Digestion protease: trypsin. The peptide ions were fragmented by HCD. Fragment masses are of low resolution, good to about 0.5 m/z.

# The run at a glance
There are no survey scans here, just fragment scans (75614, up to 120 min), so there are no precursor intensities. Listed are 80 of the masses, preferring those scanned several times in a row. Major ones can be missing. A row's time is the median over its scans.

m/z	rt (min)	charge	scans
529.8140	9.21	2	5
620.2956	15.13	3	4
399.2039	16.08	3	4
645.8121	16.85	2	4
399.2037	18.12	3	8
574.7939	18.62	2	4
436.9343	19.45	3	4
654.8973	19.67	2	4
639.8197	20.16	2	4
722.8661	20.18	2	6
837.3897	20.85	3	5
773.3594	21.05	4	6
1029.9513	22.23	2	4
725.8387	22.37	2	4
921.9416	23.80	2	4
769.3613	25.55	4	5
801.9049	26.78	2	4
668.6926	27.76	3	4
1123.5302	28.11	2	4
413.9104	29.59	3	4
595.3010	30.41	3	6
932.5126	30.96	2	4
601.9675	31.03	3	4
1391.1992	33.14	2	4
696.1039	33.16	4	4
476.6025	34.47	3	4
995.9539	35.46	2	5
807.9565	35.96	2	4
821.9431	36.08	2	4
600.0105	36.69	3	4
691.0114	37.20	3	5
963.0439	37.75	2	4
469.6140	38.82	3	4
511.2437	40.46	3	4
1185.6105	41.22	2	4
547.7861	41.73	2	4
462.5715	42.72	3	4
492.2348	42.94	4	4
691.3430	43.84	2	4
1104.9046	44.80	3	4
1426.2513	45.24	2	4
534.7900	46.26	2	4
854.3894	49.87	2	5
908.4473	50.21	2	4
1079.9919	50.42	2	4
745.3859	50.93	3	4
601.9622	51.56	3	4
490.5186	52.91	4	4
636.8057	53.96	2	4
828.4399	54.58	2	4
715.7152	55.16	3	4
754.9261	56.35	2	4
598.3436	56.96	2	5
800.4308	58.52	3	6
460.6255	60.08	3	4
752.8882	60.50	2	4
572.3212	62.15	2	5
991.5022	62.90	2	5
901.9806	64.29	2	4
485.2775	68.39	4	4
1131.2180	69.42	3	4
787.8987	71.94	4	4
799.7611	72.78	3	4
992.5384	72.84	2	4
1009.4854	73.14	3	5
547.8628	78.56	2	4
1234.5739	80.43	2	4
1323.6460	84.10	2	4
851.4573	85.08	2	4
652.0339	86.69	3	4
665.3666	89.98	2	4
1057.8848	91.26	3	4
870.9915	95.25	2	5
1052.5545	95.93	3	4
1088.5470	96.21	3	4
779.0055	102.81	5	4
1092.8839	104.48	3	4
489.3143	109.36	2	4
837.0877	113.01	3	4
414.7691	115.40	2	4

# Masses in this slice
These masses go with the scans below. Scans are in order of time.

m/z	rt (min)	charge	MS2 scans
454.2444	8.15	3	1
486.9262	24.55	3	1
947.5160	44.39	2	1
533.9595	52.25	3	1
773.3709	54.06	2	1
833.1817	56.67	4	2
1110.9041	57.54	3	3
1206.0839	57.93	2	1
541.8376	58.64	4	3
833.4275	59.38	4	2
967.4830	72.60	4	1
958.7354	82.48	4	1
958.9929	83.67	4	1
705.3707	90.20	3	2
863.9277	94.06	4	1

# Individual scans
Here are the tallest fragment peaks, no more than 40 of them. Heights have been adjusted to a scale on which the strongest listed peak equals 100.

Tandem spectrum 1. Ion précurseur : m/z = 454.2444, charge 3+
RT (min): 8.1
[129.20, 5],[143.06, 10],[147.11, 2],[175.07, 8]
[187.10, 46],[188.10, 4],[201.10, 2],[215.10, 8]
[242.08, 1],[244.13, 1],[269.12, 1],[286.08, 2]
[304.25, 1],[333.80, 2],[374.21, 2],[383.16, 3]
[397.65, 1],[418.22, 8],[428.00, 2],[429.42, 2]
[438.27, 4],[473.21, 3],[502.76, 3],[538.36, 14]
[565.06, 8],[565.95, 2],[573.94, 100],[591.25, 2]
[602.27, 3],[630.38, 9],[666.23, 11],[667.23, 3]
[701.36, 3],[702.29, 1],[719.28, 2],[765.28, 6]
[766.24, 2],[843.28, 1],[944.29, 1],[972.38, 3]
Fragment matches: 175.07 (y1); 187.10 (a2); 215.10 (b2); 383.16 (y10+++); 429.42 (y7-H2O++); 438.27 (y7++); 473.21 (y4-NH3); 502.76 (y8++); 538.36 (y9++); 573.94 (y10++); 630.38 (y11++); 701.36 (y6-H2O); 702.29 (y6-H2O isotope); 719.28 (y6)
Likeliest peptide: TLAAERQTSVER (prob. 0.99)

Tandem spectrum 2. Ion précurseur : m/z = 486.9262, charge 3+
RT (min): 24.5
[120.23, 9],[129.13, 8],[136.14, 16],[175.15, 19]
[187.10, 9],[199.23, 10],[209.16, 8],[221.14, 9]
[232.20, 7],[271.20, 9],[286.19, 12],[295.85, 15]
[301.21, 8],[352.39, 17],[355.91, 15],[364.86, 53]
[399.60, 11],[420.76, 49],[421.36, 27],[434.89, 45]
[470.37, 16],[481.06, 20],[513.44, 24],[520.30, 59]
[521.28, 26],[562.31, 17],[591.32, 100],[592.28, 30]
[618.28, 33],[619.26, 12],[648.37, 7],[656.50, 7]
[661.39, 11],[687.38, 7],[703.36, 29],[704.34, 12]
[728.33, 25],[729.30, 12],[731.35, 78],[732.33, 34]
Fragment matches: 175.15 (y1); 271.20 (y2-NH3); 364.86 (y6++); 399.60 (y10+++); 421.36 (y7++); 434.89 (b7++); 470.37 (b8++); 481.06 (precursor-H2O+++); 520.30 (y4); 521.28 (y4 isotope); 591.32 (y5); 592.28 (y5 isotope); 618.28 (b5); 619.26 (b5 isotope); 656.50 (y11++); 728.33 (y6); 729.30 (y6 isotope); 731.35 (b6); 732.33 (b6 isotope)
Likeliest peptide: FDRQALHATMLR (prob. 0.99)

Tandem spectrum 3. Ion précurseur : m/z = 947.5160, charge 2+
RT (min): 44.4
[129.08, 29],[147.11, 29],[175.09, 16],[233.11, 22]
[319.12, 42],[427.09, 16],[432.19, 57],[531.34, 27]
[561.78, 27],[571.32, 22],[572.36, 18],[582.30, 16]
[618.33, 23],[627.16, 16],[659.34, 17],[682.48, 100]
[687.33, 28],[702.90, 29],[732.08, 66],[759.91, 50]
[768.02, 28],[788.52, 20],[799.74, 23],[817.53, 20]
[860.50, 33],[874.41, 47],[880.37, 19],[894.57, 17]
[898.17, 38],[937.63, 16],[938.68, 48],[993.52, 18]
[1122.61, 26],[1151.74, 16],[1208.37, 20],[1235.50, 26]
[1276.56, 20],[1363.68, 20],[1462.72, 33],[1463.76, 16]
Fragment matches: 129.08 (y1-H2O); 147.11 (y1); 233.11 (a2); 319.12 (y3); 432.19 (y4); 531.34 (y5); 561.78 (b9++); 618.33 (b10++); 659.34 (y6); 682.48 (b11++); 702.90 (y12++); 732.08 (b12++); 759.91 (y13++); 788.52 (b13++); 817.53 (y14++); 874.41 (y15++ or b15++); 880.37 (b7); 938.68 (precursor-H2O++); 993.52 (b8); 1122.61 (b9); 1151.74 (y10); 1235.50 (b10); 1363.68 (b11); 1462.72 (b12); 1463.76 (b12 isotope)
Likeliest peptide: FIDNPRHIEIQVLGDK (prob. 0.99)

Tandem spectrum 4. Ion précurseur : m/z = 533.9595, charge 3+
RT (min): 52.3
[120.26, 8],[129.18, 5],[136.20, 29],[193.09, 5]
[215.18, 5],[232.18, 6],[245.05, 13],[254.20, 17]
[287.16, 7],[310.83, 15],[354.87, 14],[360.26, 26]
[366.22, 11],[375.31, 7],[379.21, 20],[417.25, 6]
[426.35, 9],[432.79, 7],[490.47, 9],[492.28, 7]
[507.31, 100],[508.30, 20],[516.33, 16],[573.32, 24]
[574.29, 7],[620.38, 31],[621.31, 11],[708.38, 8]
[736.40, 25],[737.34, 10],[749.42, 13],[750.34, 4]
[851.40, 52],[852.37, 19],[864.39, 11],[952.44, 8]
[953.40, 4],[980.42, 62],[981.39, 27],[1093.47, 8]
Fragment matches: 129.18 (y1-H2O); 136.20 (Imm-Y); 254.20 (y4++); 310.83 (y5++); 360.26 (y3); 366.22 (y6-H2O++); 375.31 (y6++); 417.25 (b3); 426.35 (b7++); 432.79 (y7++); 507.31 (y4); 508.30 (y4 isotope); 516.33 (b4); 573.32 (b5); 574.29 (b5 isotope); 620.38 (y5); 621.31 (y5 isotope); 736.40 (b6); 737.34 (b6 isotope); 749.42 (y6); 750.34 (y6 isotope); 851.40 (b7); 852.37 (b7 isotope); 864.39 (y7); 980.42 (b8); 981.39 (b8 isotope); 1093.47 (b9)
Likeliest peptide: FRIVGYDEIFGRK (prob. 0.99)

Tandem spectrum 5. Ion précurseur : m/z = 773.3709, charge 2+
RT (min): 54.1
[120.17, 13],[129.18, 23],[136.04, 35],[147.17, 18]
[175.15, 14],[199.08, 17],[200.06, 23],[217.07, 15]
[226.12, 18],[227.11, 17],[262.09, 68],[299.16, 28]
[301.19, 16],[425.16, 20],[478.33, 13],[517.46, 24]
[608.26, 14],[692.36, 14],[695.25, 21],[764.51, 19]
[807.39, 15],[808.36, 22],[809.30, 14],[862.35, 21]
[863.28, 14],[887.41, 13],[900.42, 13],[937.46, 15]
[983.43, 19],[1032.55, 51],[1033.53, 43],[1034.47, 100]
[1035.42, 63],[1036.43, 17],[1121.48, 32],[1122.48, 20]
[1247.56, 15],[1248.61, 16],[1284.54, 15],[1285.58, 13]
Fragment matches: 136.04 (Imm-Y); 175.15 (y1); 262.09 (b2); 425.16 (b3); 608.26 (y5); 695.25 (y6); 764.51 (precursor-H2O++); 808.36 (y7); 809.30 (y7 isotope); 937.46 (y8); 1034.47 (y9); 1035.42 (y9 isotope); 1121.48 (y10); 1122.48 (y10 isotope); 1284.54 (y11); 1285.58 (y11 isotope)
Likeliest peptide: FNYSPELSASFQR (prob. 0.99)

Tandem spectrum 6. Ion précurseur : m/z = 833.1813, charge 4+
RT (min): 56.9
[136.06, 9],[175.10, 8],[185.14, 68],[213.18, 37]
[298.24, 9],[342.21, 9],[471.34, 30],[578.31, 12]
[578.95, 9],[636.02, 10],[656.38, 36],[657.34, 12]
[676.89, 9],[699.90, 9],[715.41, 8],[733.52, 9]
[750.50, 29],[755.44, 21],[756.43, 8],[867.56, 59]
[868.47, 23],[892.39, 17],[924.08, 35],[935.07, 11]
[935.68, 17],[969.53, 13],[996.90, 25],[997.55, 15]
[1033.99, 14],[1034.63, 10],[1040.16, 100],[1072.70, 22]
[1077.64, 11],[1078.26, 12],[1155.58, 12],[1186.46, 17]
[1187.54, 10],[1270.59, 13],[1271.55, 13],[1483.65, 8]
Fragment matches: 136.06 (Imm-Y); 175.10 (y1); 185.14 (a2); 213.18 (b2); 342.21 (b3); 471.34 (y4); 578.31 (y11++); 636.02 (y12++); 656.38 (y6); 657.34 (y6 isotope); 699.90 (y13++); 715.41 (y20+++); 733.52 (b14-H2O++); 750.50 (y14++); 755.44 (y7); 756.43 (y7 isotope); 867.56 (y16++); 868.47 (y8); 892.39 (y25+++); 924.08 (y17++); 935.07 (y26+++); 969.53 (y9); 996.90 (y28+++); 1040.16 (y29+++); 1072.70 (y20++); 1077.64 (y30+++); 1155.58 (y11); 1186.46 (b11); 1187.54 (b11 isotope); 1270.59 (y12); 1483.65 (b14)
Likeliest peptide: VLENAEGDRTTPSIIAYTQDGETLVGQPAKR (prob. 0.99)

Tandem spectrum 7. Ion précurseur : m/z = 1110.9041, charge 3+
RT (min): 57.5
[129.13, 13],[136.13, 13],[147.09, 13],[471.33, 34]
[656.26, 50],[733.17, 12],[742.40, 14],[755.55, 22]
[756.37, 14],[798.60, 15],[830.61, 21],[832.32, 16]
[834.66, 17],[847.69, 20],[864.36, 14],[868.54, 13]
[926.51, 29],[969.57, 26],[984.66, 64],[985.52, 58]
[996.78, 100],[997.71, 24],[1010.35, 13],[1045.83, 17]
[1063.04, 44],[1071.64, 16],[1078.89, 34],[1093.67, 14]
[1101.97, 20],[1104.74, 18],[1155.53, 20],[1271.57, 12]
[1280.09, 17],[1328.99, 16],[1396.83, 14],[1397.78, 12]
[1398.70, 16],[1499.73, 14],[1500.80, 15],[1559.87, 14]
Fragment matches: 136.13 (Imm-Y); 471.33 (y4); 656.26 (y6 or b6); 742.40 (b14++); 755.55 (y7); 756.37 (y7 isotope); 832.32 (y15++); 834.66 (b16++); 868.54 (y8); 969.57 (y9); 984.66 (b9); 996.78 (y28+++); 1078.89 (b20-H2O++); 1104.74 (precursor-H2O+++); 1155.53 (y11); 1398.70 (y13); 1499.73 (y14); 1500.80 (y14 isotope)
Likeliest peptide: VLENAEGDRTTPSIIAYTQDGETLVGQPAKR as its M+1 isotope (prob. 0.85) / something else (prob. 0.15)

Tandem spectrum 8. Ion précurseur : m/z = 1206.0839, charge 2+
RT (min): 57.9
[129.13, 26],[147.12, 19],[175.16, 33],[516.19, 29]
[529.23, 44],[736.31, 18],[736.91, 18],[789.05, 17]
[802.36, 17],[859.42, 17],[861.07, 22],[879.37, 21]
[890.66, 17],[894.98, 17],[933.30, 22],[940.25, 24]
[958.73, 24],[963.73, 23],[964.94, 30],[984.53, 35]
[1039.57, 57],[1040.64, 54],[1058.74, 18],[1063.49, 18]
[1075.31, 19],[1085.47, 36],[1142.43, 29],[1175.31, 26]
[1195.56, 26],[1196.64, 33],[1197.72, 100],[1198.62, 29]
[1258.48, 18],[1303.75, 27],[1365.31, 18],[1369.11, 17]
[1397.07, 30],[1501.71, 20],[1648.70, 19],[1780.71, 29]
Fragment matches: none
Likeliest peptide: unassigned

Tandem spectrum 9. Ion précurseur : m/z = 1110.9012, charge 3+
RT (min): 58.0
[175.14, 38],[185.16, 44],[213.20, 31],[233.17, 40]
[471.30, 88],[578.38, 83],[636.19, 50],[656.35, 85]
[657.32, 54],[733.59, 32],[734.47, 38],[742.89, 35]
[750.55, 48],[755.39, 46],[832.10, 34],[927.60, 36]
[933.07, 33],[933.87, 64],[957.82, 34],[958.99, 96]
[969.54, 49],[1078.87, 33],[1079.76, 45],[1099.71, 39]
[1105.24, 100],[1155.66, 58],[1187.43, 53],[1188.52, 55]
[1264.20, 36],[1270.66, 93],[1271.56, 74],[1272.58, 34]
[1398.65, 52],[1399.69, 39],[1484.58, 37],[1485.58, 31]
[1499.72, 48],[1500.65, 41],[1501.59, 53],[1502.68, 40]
Fragment matches: 175.14 (y1); 185.16 (a2); 213.20 (b2); 471.30 (y4); 656.35 (y6); 742.89 (b14++); 750.55 (y14++); 755.39 (y7); 832.10 (y15++); 958.99 (y27+++); 969.54 (y9); 1105.24 (precursor-H2O+++); 1155.66 (y11); 1187.43 (b11); 1270.66 (y12); 1271.56 (y12 isotope); 1398.65 (y13); 1399.69 (y13 isotope); 1484.58 (b14); 1485.58 (b14 isotope); 1499.72 (y14); 1500.65 (y14 isotope)
Likeliest peptide: VLEN(+0.98)AEGDRTTPSIIAYTQDGETLVGQPAKR (prob. 0.40) / something else (prob. 0.60)

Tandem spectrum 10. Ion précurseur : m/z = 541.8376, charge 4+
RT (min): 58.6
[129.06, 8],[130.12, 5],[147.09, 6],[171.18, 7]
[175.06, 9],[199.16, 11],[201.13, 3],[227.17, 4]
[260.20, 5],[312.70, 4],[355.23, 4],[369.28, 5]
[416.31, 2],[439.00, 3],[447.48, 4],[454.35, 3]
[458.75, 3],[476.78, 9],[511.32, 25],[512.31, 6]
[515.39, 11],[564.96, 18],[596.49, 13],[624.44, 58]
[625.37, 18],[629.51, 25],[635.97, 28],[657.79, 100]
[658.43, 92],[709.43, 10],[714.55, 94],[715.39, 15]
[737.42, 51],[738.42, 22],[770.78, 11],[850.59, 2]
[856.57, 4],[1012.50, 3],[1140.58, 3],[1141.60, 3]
Fragment matches: 147.09 (y1); 199.16 (y3++); 260.20 (y2); 312.70 (y5++); 369.28 (y6++); 476.78 (b13+++ or y8++); 624.44 (y5); 635.97 (b17+++); 657.79 (b12++); 714.55 (b13++); 737.42 (y6); 738.42 (y6 isotope); 770.78 (b14++ or y14-NH3++); 850.59 (y7)
Likeliest peptide: RPKPEGHLKLGTILKVHIK (prob. 0.90)

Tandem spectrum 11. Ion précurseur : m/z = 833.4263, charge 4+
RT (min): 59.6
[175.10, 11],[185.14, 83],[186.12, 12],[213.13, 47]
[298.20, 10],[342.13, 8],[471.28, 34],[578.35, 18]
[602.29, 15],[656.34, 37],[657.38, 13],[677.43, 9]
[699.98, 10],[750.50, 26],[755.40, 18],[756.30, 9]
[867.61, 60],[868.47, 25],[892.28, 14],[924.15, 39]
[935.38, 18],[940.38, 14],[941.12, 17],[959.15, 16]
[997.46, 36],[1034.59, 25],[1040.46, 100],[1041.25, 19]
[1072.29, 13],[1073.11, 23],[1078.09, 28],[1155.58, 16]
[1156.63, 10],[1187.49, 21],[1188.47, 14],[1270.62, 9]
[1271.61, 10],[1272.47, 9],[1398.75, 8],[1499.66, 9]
Against scan 6, the neutral mass is about 0.98 Da heavier. Shared peaks include that scan's y13++, y14++, y16++, y17++, y25+++, y26+++, y29+++ and y30+++.
Fragment matches: 175.10 (y1); 185.14 (a2); 213.13 (b2); 342.13 (b3); 471.28 (y4); 578.35 (y11++); 656.34 (y6); 657.38 (y6 isotope); 699.98 (y13++); 750.50 (y14++); 755.40 (y7); 756.30 (y7 isotope); 867.61 (y16++); 868.47 (y8); 892.28 (y25+++); 924.15 (y17++); 935.38 (y26+++); 959.15 (y27+++); 997.46 (y28+++); 1040.46 (y29+++); 1078.09 (y30+++); 1155.58 (y11); 1156.63 (y11 isotope); 1187.49 (b11); 1188.47 (b11 isotope); 1270.62 (y12); 1398.75 (y13); 1499.66 (y14)
Likeliest peptide: VLEN(+0.98)AEGDRTTPSIIAYTQDGETLVGQPAKR (prob. 0.80) / VLENAEGDR(+0.98)TTPSIIAYTQDGETLVGQPAKR (prob. 0.10)
Same sequence; the site is what is uncertain.

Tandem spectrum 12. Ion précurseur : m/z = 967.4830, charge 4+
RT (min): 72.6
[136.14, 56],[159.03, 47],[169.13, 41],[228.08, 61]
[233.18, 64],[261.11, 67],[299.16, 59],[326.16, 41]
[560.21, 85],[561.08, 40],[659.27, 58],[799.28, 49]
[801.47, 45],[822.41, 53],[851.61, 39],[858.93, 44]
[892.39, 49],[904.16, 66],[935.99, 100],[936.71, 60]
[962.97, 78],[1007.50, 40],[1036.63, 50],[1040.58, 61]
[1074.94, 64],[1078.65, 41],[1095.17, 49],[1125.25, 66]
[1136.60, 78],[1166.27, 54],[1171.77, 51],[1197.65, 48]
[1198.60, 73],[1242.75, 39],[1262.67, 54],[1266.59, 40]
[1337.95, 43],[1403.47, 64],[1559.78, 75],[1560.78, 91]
Fragment matches: none
Likeliest peptide: unassigned

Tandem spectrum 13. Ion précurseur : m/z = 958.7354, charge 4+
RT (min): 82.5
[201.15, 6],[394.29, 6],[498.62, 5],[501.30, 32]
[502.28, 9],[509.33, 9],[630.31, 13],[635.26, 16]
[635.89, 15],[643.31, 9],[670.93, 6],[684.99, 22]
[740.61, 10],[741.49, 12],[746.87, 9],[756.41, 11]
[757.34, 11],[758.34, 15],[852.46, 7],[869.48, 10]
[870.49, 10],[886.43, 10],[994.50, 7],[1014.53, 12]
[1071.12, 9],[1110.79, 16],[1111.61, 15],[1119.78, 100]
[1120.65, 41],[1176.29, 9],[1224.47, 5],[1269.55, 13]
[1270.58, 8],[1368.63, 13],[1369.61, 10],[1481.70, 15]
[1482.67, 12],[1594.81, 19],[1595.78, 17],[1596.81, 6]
Fragment matches: 201.15 (b2); 498.62 (y9-H2O++); 501.30 (y5); 502.28 (y5 isotope); 630.31 (y6); 635.26 (b11++); 643.31 (b6); 684.99 (b12++); 741.49 (b13++); 746.87 (y20+++); 758.34 (y7); 886.43 (y8); 994.50 (b18++); 1014.53 (y9); 1071.12 (y19++); 1119.78 (y20++); 1176.29 (y21++); 1269.55 (b11); 1270.58 (b11 isotope); 1368.63 (b12); 1369.61 (b12 isotope); 1481.70 (b13); 1482.67 (b13 isotope); 1594.81 (b14); 1595.78 (b14 isotope)
Likeliest peptide: AEELAEERILDVLIPPAKNN(+0.98)WGQTEQQQEPSAAR (prob. 0.35) / AEELAEERILDVLIPPAKN(+0.98)NWGQTEQQQEPSAAR (prob. 0.35) / AEELAEERILDVLIPPAKNNWGQ(+0.98)TEQQQEPSAAR (prob. 0.15) / something else (prob. 0.15)
Same sequence; the site is what is uncertain.

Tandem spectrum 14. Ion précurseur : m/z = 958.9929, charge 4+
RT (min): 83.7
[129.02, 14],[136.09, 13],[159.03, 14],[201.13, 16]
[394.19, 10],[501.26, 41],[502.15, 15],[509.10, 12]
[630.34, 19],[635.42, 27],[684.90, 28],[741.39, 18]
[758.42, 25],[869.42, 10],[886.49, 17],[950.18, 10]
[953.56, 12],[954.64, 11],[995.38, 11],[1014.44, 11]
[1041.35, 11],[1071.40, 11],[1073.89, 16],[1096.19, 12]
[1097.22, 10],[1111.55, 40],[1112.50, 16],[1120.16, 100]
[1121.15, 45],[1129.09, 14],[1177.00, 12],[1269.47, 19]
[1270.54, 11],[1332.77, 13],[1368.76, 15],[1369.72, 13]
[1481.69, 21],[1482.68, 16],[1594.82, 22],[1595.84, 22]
Fragment matches: 159.03 (Imm-W); 201.13 (b2); 501.26 (y5); 502.15 (y5 isotope); 630.34 (y6); 635.42 (b11++); 684.90 (b12++); 741.39 (y7-NH3 or b13++); 758.42 (y7); 869.42 (y8-NH3); 886.49 (y8); 1014.44 (y9); 1368.76 (b12); 1369.72 (b12 isotope); 1481.69 (b13); 1482.68 (b13 isotope); 1594.82 (b14 or y28++)
Likeliest peptide: AEELAEERILDVLIPPAKNNWGQTEQQQEPSAAR as its M+2 isotope (prob. 0.80) / something else (prob. 0.20)

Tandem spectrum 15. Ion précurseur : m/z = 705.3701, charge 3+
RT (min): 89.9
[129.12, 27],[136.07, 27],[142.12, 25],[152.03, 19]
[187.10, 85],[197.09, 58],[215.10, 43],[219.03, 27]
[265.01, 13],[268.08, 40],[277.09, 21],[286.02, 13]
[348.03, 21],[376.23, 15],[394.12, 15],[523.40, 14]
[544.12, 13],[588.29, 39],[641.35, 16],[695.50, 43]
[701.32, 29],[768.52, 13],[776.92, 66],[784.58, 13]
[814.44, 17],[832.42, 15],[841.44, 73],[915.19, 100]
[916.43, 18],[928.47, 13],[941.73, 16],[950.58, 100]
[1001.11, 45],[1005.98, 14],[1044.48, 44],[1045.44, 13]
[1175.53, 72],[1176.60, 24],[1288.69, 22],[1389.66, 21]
Fragment matches: 129.12 (y1-H2O); 136.07 (Imm-Y); 187.10 (a2); 197.09 (b2-H2O); 215.10 (b2); 268.08 (b3-H2O); 286.02 (b3); 544.12 (b5-H2O); 588.29 (y5 or y10++); 695.50 (y12++); 701.32 (y6); 776.92 (y13++); 814.44 (y7); 832.42 (y14-H2O++); 841.44 (y14++); 915.19 (y15++); 950.58 (y16++); 1001.11 (y17++); 1044.48 (y9); 1045.44 (y9 isotope); 1175.53 (y10); 1176.60 (y10 isotope); 1288.69 (y11); 1389.66 (y12)
Likeliest peptide: LTAFEYTIMETLIRNNGK (prob. 0.99)

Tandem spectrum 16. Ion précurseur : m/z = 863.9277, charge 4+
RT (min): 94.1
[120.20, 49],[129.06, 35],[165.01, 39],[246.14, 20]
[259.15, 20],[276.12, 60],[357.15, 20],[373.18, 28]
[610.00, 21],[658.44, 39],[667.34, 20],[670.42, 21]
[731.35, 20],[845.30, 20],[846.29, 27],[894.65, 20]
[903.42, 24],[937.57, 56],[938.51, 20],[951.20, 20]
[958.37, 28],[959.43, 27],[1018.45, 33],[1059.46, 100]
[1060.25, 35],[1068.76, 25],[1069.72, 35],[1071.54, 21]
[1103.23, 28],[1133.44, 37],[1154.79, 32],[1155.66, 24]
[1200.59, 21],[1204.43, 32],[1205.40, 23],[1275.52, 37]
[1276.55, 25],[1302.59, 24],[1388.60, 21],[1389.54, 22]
Fragment matches: 120.20 (Imm-F); 129.06 (y1-H2O); 246.14 (y2); 259.15 (b2-NH3); 276.12 (b2); 373.18 (b3-H2O); 667.34 (b11++); 731.35 (y6); 846.29 (y7); 903.42 (y8); 1018.45 (y9); 1069.72 (b28+++); 1133.44 (y10); 1204.43 (y11); 1205.40 (y11 isotope); 1275.52 (b22++); 1388.60 (b25-NH3++ or b25-H2O++)
Likeliest peptide: FQDEEVQRDVSIMPYKIIGADN(+0.98)GDAWLDVK (prob. 0.85) / FQDEEVQRDVSIMPYKIIGADNGDAWLDVK as its M+1 isotope (prob. 0.05)
Either deamidation, or the instrument picked a heavier isotope.

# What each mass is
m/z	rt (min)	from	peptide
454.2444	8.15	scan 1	TLAAERQTSVER
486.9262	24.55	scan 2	FDRQALHATMLR
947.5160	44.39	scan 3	FIDNPRHIEIQVLGDK
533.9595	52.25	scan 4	FRIVGYDEIFGRK
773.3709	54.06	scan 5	FNYSPELSASFQR
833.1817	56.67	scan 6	VLENAEGDRTTPSIIAYTQDGETLVGQPAKR
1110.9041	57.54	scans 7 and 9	VLENAEGDRTTPSIIAYTQDGETLVGQPAKR as its M+1 isotope
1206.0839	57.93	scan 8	not assigned
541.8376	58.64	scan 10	RPKPEGHLKLGTILKVHIK
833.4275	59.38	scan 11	VLEN(+0.98)AEGDRTTPSIIAYTQDGETLVGQPAKR (site uncertain)
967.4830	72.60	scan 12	not assigned
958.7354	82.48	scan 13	AEELAEERILDVLIPPAKNN(+0.98)WGQTEQQQEPSAAR (site uncertain)
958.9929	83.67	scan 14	AEELAEERILDVLIPPAKNNWGQTEQQQEPSAAR as its M+2 isotope (uncertain)
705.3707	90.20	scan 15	LTAFEYTIMETLIRNNGK
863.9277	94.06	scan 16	FQDEEVQRDVSIMPYKIIGADN(+0.98)GDAWLDVK